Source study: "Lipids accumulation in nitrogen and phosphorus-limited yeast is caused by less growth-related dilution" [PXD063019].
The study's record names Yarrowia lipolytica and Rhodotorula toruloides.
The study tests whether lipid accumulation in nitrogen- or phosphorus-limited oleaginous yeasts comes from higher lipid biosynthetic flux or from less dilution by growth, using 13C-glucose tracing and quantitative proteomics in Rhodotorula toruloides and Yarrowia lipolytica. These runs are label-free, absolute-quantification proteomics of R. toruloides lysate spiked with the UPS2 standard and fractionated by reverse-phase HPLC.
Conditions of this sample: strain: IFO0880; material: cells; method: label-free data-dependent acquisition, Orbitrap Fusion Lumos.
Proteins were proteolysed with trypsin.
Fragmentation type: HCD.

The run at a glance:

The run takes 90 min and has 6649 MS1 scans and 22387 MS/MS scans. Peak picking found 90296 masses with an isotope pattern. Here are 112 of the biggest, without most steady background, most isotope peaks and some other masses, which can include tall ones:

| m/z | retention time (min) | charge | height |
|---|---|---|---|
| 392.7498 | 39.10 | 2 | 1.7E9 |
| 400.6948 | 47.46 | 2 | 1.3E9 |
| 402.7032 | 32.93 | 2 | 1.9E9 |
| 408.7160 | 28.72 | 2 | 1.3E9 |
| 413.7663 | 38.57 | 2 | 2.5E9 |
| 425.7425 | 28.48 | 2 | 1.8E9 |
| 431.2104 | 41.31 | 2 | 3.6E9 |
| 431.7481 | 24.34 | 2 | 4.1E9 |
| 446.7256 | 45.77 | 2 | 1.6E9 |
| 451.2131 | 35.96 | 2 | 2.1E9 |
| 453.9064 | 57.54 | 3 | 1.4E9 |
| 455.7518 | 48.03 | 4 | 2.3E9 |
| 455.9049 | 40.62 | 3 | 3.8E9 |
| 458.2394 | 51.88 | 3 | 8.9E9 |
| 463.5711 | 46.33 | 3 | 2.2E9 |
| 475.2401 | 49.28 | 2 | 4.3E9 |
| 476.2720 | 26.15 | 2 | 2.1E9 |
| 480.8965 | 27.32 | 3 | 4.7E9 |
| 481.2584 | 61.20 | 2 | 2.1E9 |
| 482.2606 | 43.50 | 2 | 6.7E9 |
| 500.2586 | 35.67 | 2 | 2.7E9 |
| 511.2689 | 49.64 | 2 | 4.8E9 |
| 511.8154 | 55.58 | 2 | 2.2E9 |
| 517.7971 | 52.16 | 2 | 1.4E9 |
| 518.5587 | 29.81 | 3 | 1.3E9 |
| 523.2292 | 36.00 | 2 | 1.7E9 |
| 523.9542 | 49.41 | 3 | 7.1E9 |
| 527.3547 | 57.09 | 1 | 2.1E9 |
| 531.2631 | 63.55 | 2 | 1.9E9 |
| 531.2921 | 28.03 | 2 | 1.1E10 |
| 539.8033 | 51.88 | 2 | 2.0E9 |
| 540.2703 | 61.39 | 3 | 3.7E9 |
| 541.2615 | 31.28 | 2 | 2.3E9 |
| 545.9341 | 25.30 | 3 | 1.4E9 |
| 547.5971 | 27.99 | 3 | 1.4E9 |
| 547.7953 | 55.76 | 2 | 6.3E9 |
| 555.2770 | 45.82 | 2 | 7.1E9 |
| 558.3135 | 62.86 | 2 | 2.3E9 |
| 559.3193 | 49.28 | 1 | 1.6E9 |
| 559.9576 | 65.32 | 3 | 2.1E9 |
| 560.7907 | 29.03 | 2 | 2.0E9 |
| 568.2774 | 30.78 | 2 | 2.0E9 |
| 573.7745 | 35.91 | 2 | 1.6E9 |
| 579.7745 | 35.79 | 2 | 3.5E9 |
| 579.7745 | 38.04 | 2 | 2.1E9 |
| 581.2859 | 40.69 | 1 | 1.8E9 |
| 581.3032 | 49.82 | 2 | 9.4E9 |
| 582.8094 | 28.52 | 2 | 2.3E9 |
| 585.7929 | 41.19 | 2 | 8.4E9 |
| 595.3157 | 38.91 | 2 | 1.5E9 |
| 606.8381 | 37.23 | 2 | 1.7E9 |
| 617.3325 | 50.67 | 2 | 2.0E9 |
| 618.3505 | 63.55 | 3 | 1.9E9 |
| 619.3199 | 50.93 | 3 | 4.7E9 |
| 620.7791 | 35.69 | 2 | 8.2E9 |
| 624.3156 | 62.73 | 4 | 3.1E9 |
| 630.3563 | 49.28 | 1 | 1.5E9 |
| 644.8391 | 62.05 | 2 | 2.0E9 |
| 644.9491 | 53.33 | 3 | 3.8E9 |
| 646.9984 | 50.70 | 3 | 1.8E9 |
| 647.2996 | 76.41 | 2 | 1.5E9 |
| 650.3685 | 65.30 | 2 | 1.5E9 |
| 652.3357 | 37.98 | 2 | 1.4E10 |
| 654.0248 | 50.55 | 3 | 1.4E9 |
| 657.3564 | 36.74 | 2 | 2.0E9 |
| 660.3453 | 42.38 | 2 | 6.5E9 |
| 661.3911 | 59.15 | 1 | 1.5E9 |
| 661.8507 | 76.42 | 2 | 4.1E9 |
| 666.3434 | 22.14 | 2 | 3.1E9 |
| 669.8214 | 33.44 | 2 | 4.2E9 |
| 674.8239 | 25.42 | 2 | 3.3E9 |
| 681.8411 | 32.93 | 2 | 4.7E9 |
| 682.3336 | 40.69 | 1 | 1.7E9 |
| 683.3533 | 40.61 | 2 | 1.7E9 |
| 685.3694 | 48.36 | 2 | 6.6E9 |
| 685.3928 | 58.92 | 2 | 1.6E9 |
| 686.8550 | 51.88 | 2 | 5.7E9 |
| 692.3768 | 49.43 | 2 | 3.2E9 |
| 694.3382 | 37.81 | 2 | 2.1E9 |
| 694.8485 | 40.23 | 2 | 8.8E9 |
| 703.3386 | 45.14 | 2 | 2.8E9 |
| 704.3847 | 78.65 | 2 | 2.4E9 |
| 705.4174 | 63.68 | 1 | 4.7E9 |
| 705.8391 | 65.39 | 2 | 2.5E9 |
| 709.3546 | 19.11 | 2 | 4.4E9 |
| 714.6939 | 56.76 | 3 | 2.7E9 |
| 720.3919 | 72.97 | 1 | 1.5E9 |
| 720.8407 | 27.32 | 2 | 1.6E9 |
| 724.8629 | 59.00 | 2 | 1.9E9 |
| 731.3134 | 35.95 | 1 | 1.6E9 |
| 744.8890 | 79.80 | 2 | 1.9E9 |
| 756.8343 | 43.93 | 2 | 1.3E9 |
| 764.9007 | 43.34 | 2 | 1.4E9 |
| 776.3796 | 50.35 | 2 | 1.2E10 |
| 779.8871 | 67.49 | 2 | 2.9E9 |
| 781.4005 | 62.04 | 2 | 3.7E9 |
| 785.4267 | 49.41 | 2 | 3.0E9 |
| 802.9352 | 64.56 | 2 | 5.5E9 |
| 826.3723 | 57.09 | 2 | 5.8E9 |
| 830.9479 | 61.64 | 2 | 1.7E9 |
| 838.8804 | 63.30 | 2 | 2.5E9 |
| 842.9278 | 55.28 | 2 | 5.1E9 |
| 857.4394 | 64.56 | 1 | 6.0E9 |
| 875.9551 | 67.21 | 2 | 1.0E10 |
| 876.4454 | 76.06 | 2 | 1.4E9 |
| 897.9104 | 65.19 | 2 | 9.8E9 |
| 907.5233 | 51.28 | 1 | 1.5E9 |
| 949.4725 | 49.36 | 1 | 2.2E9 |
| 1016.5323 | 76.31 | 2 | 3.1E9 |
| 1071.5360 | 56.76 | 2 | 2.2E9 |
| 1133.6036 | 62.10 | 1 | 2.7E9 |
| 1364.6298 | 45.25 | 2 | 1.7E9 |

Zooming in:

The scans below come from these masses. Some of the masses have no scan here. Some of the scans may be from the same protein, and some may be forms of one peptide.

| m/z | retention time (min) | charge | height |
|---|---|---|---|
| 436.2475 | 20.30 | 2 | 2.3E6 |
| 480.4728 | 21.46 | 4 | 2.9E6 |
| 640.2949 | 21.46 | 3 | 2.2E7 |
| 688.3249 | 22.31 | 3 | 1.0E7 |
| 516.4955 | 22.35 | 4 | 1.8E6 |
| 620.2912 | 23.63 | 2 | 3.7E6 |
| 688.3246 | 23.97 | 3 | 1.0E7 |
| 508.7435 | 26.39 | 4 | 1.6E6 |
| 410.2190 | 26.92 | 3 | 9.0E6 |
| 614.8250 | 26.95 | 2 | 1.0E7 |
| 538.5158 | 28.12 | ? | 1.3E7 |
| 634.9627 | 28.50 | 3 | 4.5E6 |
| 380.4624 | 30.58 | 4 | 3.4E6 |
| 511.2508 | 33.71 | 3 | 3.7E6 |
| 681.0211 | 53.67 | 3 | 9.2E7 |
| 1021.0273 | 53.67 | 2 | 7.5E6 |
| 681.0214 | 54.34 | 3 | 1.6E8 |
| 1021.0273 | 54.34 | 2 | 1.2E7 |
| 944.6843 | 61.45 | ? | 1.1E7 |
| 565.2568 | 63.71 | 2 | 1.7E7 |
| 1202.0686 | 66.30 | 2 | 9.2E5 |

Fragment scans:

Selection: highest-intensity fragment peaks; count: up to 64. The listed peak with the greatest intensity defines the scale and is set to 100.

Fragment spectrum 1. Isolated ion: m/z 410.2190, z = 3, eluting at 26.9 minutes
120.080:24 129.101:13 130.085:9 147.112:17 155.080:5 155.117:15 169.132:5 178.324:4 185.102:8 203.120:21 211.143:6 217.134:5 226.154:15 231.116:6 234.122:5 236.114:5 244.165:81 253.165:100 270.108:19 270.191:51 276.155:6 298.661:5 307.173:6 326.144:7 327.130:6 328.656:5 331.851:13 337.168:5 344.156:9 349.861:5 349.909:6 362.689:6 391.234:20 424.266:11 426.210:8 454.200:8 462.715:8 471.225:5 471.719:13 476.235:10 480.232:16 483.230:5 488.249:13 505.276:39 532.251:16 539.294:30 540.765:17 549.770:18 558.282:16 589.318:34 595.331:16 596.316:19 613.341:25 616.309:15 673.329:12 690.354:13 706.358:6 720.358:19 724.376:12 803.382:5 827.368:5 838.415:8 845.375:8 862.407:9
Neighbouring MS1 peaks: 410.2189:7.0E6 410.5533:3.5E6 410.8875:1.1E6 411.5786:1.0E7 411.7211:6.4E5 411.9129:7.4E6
Possible sequences:
1) IRPGDGQNFPK (0.99)
From: peptidylprolyl isomerase (AAT19DRAFT_13362, A0A061B4V9)
Peak identities:
120.080,immonium F
129.101,y1-H2O
130.085,y1-NH3
147.112,y1
155.080,internal-PG
226.154,y2-H2O
244.165,y2
253.165,b2-NH3
270.108,internal-PGD
270.191,b2
298.661,b6²⁺
327.130,internal-PGDG
337.168,y6-NH3²⁺
362.689,b7²⁺
391.234,y3
424.266,b4
426.210,internal-RPGD
471.225,y9-H2O²⁺
471.719,y9-NH3²⁺
480.232,y9²⁺
488.249,y4-NH3
505.276,y4
539.294,b5
549.770,y10-NH3²⁺
558.282,y10²⁺
596.316,b6
616.309,y5-NH3
673.329,y6-NH3
690.354,y6
706.358,b7-H2O
724.376,b7
838.415,b8
845.375,y8-NH3
862.407,y8

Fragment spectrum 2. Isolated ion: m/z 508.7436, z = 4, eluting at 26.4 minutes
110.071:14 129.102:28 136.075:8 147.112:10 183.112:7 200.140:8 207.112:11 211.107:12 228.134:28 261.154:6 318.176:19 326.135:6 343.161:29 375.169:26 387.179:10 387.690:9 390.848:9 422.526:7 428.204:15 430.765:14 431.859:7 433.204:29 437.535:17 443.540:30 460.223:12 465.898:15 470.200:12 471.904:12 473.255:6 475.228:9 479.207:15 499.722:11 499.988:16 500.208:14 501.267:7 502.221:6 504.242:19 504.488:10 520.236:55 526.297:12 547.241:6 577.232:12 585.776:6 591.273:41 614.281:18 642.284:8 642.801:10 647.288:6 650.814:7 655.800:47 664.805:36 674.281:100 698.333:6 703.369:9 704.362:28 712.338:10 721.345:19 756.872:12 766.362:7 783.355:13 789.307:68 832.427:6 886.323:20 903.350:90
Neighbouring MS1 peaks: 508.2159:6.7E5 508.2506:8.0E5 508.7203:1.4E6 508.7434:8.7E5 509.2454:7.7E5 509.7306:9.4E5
Possible sequences:
1) KGDTVTMHYHGTLASN(+0.98)GNK (0.98)
From: peptidylprolyl isomerase (AAT19DRAFT_13362, A0A061B4V9)
Peak identities:
110.071,immonium H
129.102,y1-H2O
136.075,immonium Y
147.112,y1
261.154,y2
318.176,y3
390.848,b10³⁺
433.204,y4
443.540,b12³⁺
501.267,b5
502.221,y5-H2O
504.242,prec-H2O⁴⁺
504.488,prec-NH3⁴⁺
520.236,y5
585.776,b10²⁺
591.273,y6
614.281,b11²⁺
655.800,b12-H2O²⁺
664.805,b12²⁺
704.362,y7
712.338,b13-H2O²⁺
721.345,b13²⁺
756.872,b14²⁺
766.362,y14²⁺

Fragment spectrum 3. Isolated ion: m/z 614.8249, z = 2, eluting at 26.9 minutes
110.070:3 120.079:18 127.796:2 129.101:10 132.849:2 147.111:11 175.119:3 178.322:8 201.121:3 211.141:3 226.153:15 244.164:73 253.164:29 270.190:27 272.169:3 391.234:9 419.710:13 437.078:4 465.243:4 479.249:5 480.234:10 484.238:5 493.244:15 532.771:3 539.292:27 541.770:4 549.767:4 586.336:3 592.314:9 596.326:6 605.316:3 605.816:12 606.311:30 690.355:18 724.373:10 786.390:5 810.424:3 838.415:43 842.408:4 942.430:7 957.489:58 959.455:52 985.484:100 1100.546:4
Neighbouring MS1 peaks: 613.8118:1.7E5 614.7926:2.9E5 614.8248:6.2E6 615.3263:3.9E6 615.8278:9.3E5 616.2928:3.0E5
Same neutral mass as scan 1, at another charge and at about the same time. Shared peaks include that scan's b5, b7, b8, y1, y2, y3, y6 and y9²⁺.
Possible sequences:
1) IRPGDGQNFPK (0.99)
From: peptidylprolyl isomerase (AAT19DRAFT_13362, A0A061B4V9)
Peak identities:
120.079,immonium F
129.101,y1-H2O
147.111,y1
226.153,y2-H2O
244.164,y2
253.164,b2-NH3
270.190,b2
391.234,y3
419.710,b8²⁺
480.234,y9²⁺
484.238,b9-H2O²⁺
493.244,b9²⁺
532.771,b10-H2O²⁺
539.292,b5
541.770,b10²⁺
549.767,y10-NH3²⁺
605.816,prec-H2O²⁺
606.311,prec-NH3²⁺
690.355,y6
724.373,b7
810.424,a8
838.415,b8
942.430,y9-NH3
957.489,a9
959.455,y9
985.484,b9

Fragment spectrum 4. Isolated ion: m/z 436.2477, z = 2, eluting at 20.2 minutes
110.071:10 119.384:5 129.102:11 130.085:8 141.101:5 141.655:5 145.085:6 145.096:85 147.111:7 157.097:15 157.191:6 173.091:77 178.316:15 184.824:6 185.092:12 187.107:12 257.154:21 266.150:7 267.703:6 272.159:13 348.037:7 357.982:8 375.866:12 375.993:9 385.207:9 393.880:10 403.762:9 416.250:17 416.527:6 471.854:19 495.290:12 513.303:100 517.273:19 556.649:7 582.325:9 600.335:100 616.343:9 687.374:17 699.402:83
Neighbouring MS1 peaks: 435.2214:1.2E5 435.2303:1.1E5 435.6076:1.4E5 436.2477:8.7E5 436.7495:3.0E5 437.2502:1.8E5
Possible sequences:
1) TAVSPPATK (0.99)
From: U3 small nucleolar RNA-associated protein 10 (FGENESH: predicted gene_13.77, A0A0K3CT51)
Peak identities:
129.102,y1-H2O
130.085,y1-NH3
145.096,a2
147.111,y1
157.097,internal-SP-CO
173.091,b2
185.092,internal-SP
187.107,internal-VS
257.154,y5²⁺
266.150,internal-PPA
272.159,b3
416.250,y4
495.290,y5-H2O
513.303,y5
582.325,y6-H2O
600.335,y6
699.402,y7

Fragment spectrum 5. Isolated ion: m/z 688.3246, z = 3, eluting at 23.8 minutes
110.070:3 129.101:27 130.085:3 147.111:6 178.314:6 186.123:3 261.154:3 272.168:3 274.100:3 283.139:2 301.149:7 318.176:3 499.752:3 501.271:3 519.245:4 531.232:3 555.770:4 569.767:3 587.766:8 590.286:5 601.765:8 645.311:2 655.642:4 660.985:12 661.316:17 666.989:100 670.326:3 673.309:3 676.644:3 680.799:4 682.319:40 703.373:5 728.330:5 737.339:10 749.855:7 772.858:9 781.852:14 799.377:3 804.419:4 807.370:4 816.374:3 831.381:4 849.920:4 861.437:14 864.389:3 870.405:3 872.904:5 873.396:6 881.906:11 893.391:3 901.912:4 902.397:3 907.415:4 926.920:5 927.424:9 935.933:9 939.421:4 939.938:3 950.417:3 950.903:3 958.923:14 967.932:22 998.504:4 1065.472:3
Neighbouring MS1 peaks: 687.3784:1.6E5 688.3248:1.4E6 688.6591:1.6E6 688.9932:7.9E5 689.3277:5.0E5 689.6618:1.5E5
Relative to scan 2, this peptide measures about 31.01 Da heavier. Recurring here: that scan's b5, y1, y2 and y3. Shifted by that mass, divided by the ion's charge: that scan's y14²⁺ to 781.852.
Possible sequences:
1) KGDTVTM(+31.99)HYHGTLASNGNK (0.85)
From: peptidylprolyl isomerase (AAT19DRAFT_13362, A0A061B4V9)
Peak identities:
110.070,immonium H
129.101,y1-H2O
130.085,y1-NH3
147.111,y1
186.123,b2
261.154,y2
274.100,internal-GDT
283.139,b3-H2O
301.149,b3
318.176,y3
499.752,y10²⁺
501.271,b5
519.245,y5
590.286,y6
601.765,b10²⁺
680.799,b12²⁺
682.319,prec-H2O³⁺
703.373,y7
728.330,b13-H2O²⁺
737.339,b13²⁺
772.858,b14²⁺
781.852,y14²⁺
804.419,y8
807.370,b15-H2O²⁺
816.374,b15²⁺
831.381,y15²⁺
861.437,y9
864.389,b16-H2O²⁺
872.904,y16-H2O²⁺
873.396,b16²⁺
881.906,y16²⁺
893.391,b17-NH3²⁺
901.912,b17²⁺
902.397,b8
939.421,y17²⁺
950.417,b18-NH3²⁺
958.923,b18²⁺
967.932,y18²⁺
998.504,y10
1065.472,b9

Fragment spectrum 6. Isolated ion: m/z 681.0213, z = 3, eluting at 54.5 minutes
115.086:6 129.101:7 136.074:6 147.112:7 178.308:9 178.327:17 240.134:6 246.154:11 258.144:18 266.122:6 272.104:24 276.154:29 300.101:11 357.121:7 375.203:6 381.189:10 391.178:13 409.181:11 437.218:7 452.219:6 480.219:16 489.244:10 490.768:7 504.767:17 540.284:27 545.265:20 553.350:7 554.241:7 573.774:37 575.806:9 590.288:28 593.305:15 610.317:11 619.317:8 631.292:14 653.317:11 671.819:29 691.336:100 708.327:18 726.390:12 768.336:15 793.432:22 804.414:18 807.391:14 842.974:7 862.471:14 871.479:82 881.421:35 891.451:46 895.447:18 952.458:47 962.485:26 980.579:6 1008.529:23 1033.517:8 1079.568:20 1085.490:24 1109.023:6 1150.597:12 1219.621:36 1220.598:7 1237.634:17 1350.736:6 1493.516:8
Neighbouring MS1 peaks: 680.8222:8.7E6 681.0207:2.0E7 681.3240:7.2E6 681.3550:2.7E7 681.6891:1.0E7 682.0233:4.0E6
Possible sequences:
1) AC(+125.05)GVSRPVIAASITTNEAR (0.99)
From: 13 kDa ribonucleoprotein-associated protein (AAT19DRAFT_15467, A0A2T0A7C2)
Peak identities:
246.154,y2
272.104,a2
300.101,b2
357.121,b3
375.203,y3
437.218,y8-H2O²⁺
489.244,y4
504.767,b9²⁺
540.284,b10²⁺
575.806,b11²⁺
590.288,y5
610.317,b12-H2O²⁺
619.317,b12²⁺
691.336,y6
726.390,b14²⁺
793.432,y15²⁺
804.414,y7
842.974,y16²⁺
862.471,y17-H2O²⁺
871.479,y17²⁺
891.451,y8
895.447,b8
962.485,y9
1008.529,b9
1033.517,y10
1079.568,b10
1150.597,b11
1219.621,b12-H2O
1220.598,b12-NH3
1237.634,b12
1350.736,b13

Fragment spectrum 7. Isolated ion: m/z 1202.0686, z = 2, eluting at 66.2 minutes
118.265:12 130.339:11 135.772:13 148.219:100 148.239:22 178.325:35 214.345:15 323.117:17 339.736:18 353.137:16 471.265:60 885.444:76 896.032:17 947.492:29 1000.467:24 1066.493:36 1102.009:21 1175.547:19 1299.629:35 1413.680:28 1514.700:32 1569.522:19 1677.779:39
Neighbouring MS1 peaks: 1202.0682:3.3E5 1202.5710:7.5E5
Possible sequences:
1) SLAPEDIYTNADLDPTTDPAQR (0.90)
From: NCS3 allantoate transporter (Rt10032_c02g1166, A0A511K9Z6)
Peak identities:
471.265,y4
885.444,y8
1000.467,y9
1066.493,y19²⁺
1102.009,y20²⁺
1175.547,b11
1299.629,y12
1413.680,y13
1514.700,y14
1677.779,y15

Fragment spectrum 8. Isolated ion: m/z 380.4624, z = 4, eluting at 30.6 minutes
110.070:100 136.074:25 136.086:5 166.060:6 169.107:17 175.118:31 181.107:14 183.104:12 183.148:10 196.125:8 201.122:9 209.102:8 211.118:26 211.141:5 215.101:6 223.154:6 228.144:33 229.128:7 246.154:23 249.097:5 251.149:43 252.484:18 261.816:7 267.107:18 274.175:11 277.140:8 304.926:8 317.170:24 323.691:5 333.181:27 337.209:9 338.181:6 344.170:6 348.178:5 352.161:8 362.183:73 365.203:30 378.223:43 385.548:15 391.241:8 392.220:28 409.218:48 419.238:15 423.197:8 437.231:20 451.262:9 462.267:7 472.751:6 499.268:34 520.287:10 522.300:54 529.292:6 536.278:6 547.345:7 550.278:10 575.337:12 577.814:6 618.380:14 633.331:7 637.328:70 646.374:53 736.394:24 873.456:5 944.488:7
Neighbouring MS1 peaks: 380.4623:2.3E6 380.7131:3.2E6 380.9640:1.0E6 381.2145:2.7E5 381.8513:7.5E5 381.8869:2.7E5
Possible sequences:
1) ARHPLAHVDLYAR (0.99)
From: Diphthamide biosynthesis protein 4 (AAT19DRAFT_11948, A0A2T0AEV1)
Peak identities:
110.070,immonium H
136.074,immonium Y
175.118,y1
181.107,internal-AH-CO
183.104,b3²⁺
183.148,internal-PL-CO
209.102,internal-AH
211.118,b2-NH3
211.141,internal-PL
215.101,internal-VD
228.144,b2
229.128,y2-NH3
246.154,y2
261.816,b7³⁺
323.691,b6²⁺
333.181,b9³⁺
337.209,a3
348.178,b3-NH3
352.161,internal-HVD
365.203,b3
385.548,y10³⁺
392.220,b7²⁺
409.218,y3
419.238,internal-HPLA
423.197,internal-AHVD
437.231,y7²⁺
472.751,y8²⁺
499.268,b9²⁺
520.287,y9-H2O²⁺
522.300,y4
529.292,y9²⁺
547.345,a5
575.337,b5
577.814,y10²⁺
618.380,a6
633.331,internal-PLAHVD
637.328,y5
646.374,b6
736.394,y6
873.456,y7
944.488,y8

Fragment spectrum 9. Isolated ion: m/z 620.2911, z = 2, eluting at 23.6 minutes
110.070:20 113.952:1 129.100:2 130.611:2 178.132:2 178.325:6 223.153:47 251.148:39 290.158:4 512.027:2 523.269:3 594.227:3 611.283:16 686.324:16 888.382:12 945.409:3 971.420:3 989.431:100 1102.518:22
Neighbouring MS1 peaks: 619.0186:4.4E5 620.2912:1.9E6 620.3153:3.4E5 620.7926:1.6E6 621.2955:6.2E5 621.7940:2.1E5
Possible sequences:
1) HITSDYGYGAR (0.99)
From: peptidylprolyl isomerase (AAT19DRAFT_13362, A0A061B4V9)
Peak identities:
110.070,immonium H
223.153,a2
251.148,b2
523.269,y5
611.283,prec-H2O²⁺
686.324,y6
888.382,y8
971.420,y9-H2O
989.431,y9
1102.518,y10

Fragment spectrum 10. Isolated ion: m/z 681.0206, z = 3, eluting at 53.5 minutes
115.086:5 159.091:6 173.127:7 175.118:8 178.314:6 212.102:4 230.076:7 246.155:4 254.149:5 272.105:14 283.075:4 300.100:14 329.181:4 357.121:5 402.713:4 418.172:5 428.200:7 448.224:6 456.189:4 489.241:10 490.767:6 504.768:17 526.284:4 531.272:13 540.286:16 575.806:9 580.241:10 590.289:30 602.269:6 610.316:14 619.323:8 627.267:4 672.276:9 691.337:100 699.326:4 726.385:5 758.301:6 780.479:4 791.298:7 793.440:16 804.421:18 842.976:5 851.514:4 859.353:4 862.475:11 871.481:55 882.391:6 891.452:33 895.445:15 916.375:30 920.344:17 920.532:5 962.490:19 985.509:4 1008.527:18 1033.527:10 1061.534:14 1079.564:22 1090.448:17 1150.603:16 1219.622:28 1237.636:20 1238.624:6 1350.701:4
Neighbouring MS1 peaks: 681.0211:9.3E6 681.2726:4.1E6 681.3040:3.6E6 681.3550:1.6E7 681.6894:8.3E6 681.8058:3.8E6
The same precursor as scan 6. Recurring here: scan 6's y6, y7, y8, y9, y10, y15²⁺, y16²⁺ and y17²⁺.
Possible sequences:
1) AC(+125.05)GVSRPVIAASITTNEAR (0.99)
From: 13 kDa ribonucleoprotein-associated protein (AAT19DRAFT_15467, A0A2T0A7C2)
Peak identities:
175.118,y1
246.155,y2
272.105,a2
300.100,b2
357.121,b3
402.713,y7²⁺
448.224,b8²⁺
456.189,b4
489.241,y4
504.768,b9²⁺
540.286,b10²⁺
575.806,b11²⁺
590.289,y5
610.316,b12-H2O²⁺
619.323,b12²⁺
691.337,y6
699.326,b6
726.385,b14²⁺
793.440,y15²⁺
804.421,y7
842.976,y16²⁺
862.475,y17-H2O²⁺
871.481,y17²⁺
891.452,y8
895.445,b8
962.490,y9
985.509,y18²⁺
1008.527,b9
1033.527,y10
1079.564,b10
1150.603,b11
1219.622,b12-H2O
1237.636,b12

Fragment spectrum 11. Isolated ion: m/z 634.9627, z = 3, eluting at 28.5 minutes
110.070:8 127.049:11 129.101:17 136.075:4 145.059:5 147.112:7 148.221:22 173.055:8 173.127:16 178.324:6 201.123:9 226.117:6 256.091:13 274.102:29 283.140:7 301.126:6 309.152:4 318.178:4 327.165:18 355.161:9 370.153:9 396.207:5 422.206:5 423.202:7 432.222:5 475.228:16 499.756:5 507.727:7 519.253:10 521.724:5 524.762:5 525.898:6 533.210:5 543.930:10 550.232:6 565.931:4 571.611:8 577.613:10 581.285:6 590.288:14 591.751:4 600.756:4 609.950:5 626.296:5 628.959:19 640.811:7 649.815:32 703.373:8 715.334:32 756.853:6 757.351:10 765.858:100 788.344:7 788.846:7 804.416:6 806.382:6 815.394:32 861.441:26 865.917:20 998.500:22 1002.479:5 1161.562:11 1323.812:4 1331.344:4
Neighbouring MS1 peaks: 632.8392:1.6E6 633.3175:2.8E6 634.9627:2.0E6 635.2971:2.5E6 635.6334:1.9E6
Relative to scan 5, the neutral mass is about 160.09 Da lighter. The peaks in common include scan 5's y3, y5, y6, y7, y8, y9, y10 and y10²⁺. Moved by the same mass, divided by the ion's charge: that scan's b10²⁺ to 521.724 (b9²⁺ here), b12²⁺ to 600.756 (b11²⁺ here).
Possible sequences:
1) GDTVTMHYHGTLASNGNK (0.99)
From: peptidylprolyl isomerase (AAT19DRAFT_13362, A0A061B4V9)
Peak identities:
110.070,immonium H
129.101,y1-H2O
136.075,immonium Y
145.059,a2
147.112,y1
173.055,b2
173.127,internal-TV-CO
201.123,internal-TV
256.091,b3-H2O
274.102,b3
318.178,y3
355.161,b4-H2O
370.153,internal-TMH
432.222,y4
499.756,y10²⁺
519.253,y5
521.724,b9²⁺
543.930,y15³⁺
550.232,b10²⁺
577.613,y16³⁺
581.285,y11²⁺
590.288,y6
591.751,b11-H2O²⁺
600.756,b11²⁺
628.959,prec-H2O³⁺
640.811,y12-H2O²⁺
649.815,y12²⁺
703.373,y7
715.334,y13²⁺
756.853,y14-H2O²⁺
757.351,y14-NH3²⁺
765.858,y14²⁺
804.416,y8
806.382,y15-H2O²⁺
815.394,y15²⁺
861.441,y9
865.917,y16²⁺
998.500,y10
1161.562,y11

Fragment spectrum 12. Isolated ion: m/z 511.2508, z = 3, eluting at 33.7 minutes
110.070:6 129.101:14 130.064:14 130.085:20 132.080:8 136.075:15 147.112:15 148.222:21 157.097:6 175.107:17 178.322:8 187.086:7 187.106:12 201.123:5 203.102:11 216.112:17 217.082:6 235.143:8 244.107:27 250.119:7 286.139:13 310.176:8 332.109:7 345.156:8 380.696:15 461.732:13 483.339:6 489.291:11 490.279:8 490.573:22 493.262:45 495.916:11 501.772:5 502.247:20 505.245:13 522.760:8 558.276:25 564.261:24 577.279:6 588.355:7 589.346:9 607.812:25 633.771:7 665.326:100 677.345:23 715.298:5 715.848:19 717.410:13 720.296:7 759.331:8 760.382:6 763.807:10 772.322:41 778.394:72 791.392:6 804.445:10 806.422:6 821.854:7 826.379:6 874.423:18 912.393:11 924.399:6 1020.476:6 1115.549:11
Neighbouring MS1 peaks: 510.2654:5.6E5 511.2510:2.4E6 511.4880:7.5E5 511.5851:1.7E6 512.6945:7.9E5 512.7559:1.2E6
Possible sequences:
1) TTDVADNYRSVYK (0.99)
From: U3 small nucleolar RNA-associated protein 10 (FGENESH: predicted gene_13.77, A0A0K3CT51)
Peak identities:
129.101,y1-H2O
130.085,y1-NH3
136.075,immonium Y
147.112,y1
175.107,a2
203.102,b2
286.139,internal-DVA
310.176,y2
505.245,prec-H2O³⁺
522.760,y8²⁺
558.276,y9²⁺
607.812,y10²⁺
665.326,y11²⁺
715.848,y12²⁺
1115.549,y9

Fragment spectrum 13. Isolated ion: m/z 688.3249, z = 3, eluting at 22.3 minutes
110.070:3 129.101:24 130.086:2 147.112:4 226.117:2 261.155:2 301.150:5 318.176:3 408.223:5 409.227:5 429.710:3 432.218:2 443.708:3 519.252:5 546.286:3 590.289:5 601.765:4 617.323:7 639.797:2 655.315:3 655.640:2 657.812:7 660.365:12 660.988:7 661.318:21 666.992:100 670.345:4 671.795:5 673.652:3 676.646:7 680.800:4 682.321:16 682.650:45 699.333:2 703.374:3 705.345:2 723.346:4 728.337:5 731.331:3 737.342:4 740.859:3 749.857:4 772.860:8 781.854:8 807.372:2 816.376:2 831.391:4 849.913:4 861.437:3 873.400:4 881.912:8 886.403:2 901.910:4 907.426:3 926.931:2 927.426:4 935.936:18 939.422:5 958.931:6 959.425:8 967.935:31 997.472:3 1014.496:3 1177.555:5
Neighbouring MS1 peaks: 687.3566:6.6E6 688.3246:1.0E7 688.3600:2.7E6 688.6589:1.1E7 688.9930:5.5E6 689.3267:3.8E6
Same precursor as scan 5. A modification may sit on another residue here, which would move the fragments between the two sites. The peaks in common include that scan's y6, y7, y9, y14²⁺, y15²⁺, y16²⁺, y17²⁺ and y18²⁺.
Possible sequences:
1) KGDTVTM(+15.99)HYH(+15.99)GTLASNGNK (0.90)
From: peptidylprolyl isomerase (AAT19DRAFT_13362, A0A061B4V9)
Peak identities:
110.070,immonium H
129.101,y1-H2O
130.086,y1-NH3
147.112,y1
261.155,y2
301.150,b3
318.176,y3
432.218,y4
443.708,b8²⁺
519.252,y5
590.289,y6
601.765,b10²⁺
657.812,y12²⁺
666.992,prec-CH4SO³⁺
671.795,b12-H2O²⁺
680.800,b12²⁺
682.321,prec-H2O³⁺
682.650,prec-NH3³⁺
699.333,y13-CH4SO²⁺
703.374,y7
728.337,b13-H2O²⁺
731.331,y13²⁺
737.342,b13²⁺
749.857,y14-CH4SO²⁺
772.860,b14²⁺
781.854,y14²⁺
807.372,b15-H2O²⁺
816.376,b15²⁺
831.391,y15²⁺
849.913,y16-CH4SO²⁺
861.437,y9
873.400,b16²⁺
881.912,y16²⁺
886.403,b8
901.910,b17²⁺
907.426,y17-CH4SO²⁺
935.936,y18-CH4SO²⁺
939.422,y17²⁺
958.931,b18²⁺
959.425,y18-NH3²⁺
967.935,y18²⁺
997.472,y10-NH3
1014.496,y10
1177.555,y11

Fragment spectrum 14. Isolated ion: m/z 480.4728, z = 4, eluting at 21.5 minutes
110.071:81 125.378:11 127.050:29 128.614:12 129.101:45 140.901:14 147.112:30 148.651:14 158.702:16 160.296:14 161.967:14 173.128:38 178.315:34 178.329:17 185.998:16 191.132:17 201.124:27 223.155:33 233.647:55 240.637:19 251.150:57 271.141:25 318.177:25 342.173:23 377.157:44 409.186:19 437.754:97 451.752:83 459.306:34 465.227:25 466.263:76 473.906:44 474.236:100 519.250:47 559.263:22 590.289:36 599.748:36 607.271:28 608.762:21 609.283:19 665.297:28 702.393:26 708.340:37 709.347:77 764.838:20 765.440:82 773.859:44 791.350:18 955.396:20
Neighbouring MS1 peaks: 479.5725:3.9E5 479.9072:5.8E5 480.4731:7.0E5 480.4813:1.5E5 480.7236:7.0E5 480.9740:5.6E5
Compared with scan 11, this peptide measures about 16.00 Da heavier. Recurring here: scan 11's y1, y3, y5 and y6. Moved by the same mass, divided by the ion's charge: that scan's b11²⁺ to 608.762, y14²⁺ to 773.859.
Possible sequences:
1) GDTVTM(+15.99)HYHGTLASNGNK (0.90)
From: peptidylprolyl isomerase (AAT19DRAFT_13362, A0A061B4V9)
Peak identities:
110.071,immonium H
129.101,y1-H2O
147.112,y1
318.177,y3
519.250,y5
590.289,y6
599.748,b11-H2O²⁺
608.762,b11²⁺
665.297,b12²⁺
764.838,y14-H2O²⁺
773.859,y14²⁺

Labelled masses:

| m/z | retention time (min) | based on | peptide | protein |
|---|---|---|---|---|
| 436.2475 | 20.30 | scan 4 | TAVSPPATK | U3 small nucleolar RNA-associated protein 10 (A0A0K3CT51) |
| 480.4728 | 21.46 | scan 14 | GDTVTM(+15.99)HYHGTLASNGNK | peptidylprolyl isomerase (A0A061B4V9) |
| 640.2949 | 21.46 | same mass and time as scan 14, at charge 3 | GDTVTM(+15.99)HYHGTLASNGNK | peptidylprolyl isomerase (A0A061B4V9) |
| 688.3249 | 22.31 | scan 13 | KGDTVTM(+15.99)HYH(+15.99)GTLASNGNK | peptidylprolyl isomerase (A0A061B4V9) |
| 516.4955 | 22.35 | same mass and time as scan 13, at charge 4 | KGDTVTM(+15.99)HYH(+15.99)GTLASNGNK | peptidylprolyl isomerase (A0A061B4V9) |
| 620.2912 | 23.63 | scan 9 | HITSDYGYGAR | peptidylprolyl isomerase (A0A061B4V9) |
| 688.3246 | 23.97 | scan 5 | KGDTVTM(+31.99)HYHGTLASNGNK | peptidylprolyl isomerase (A0A061B4V9) |
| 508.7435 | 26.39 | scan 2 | KGDTVTMHYHGTLASN(+0.98)GNK | peptidylprolyl isomerase (A0A061B4V9) |
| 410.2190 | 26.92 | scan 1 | IRPGDGQNFPK | peptidylprolyl isomerase (A0A061B4V9) |
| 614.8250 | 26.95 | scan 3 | IRPGDGQNFPK | peptidylprolyl isomerase (A0A061B4V9) |
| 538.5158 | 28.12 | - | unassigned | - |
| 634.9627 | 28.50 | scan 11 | GDTVTMHYHGTLASNGNK | peptidylprolyl isomerase (A0A061B4V9) |
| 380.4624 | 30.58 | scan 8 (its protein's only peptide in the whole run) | ARHPLAHVDLYAR | Diphthamide biosynthesis protein 4 (A0A2T0AEV1) (rests on one peptide) |
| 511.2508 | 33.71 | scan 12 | TTDVADNYRSVYK | U3 small nucleolar RNA-associated protein 10 (A0A0K3CT51) |
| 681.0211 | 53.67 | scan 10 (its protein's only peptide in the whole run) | AC(+125.05)GVSRPVIAASITTNEAR | 13 kDa ribonucleoprotein-associated protein (A0A2T0A7C2) (rests on one peptide) |
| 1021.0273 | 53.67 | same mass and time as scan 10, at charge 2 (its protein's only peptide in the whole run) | AC(+125.05)GVSRPVIAASITTNEAR | 13 kDa ribonucleoprotein-associated protein (A0A2T0A7C2) (rests on one peptide) |
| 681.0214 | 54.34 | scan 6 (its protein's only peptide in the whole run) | AC(+125.05)GVSRPVIAASITTNEAR | 13 kDa ribonucleoprotein-associated protein (A0A2T0A7C2) (rests on one peptide) |
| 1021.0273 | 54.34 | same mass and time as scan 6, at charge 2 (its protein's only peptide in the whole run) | AC(+125.05)GVSRPVIAASITTNEAR | 13 kDa ribonucleoprotein-associated protein (A0A2T0A7C2) (rests on one peptide) |
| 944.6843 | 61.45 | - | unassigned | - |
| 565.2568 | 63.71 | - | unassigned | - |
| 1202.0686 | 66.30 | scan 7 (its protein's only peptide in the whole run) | SLAPEDIYTNADLDPTTDPAQR | NCS3 allantoate transporter (A0A511K9Z6) (rests on one peptide) |

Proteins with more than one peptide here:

- Scans 1, 2, 3, 5, 9, 11, 13 and 14: 4 peptides of peptidylprolyl isomerase (AAT19DRAFT_13362, A0A061B4V9). These scans cover residues 8-37 and 77-87 of its 109 residues.
- Scans 4 and 12: 2 peptides of U3 small nucleolar RNA-associated protein 10 (FGENESH: predicted gene_13.77, A0A0K3CT51). These scans cover residues 1193-1201 and 1830-1842 of its 2114 residues.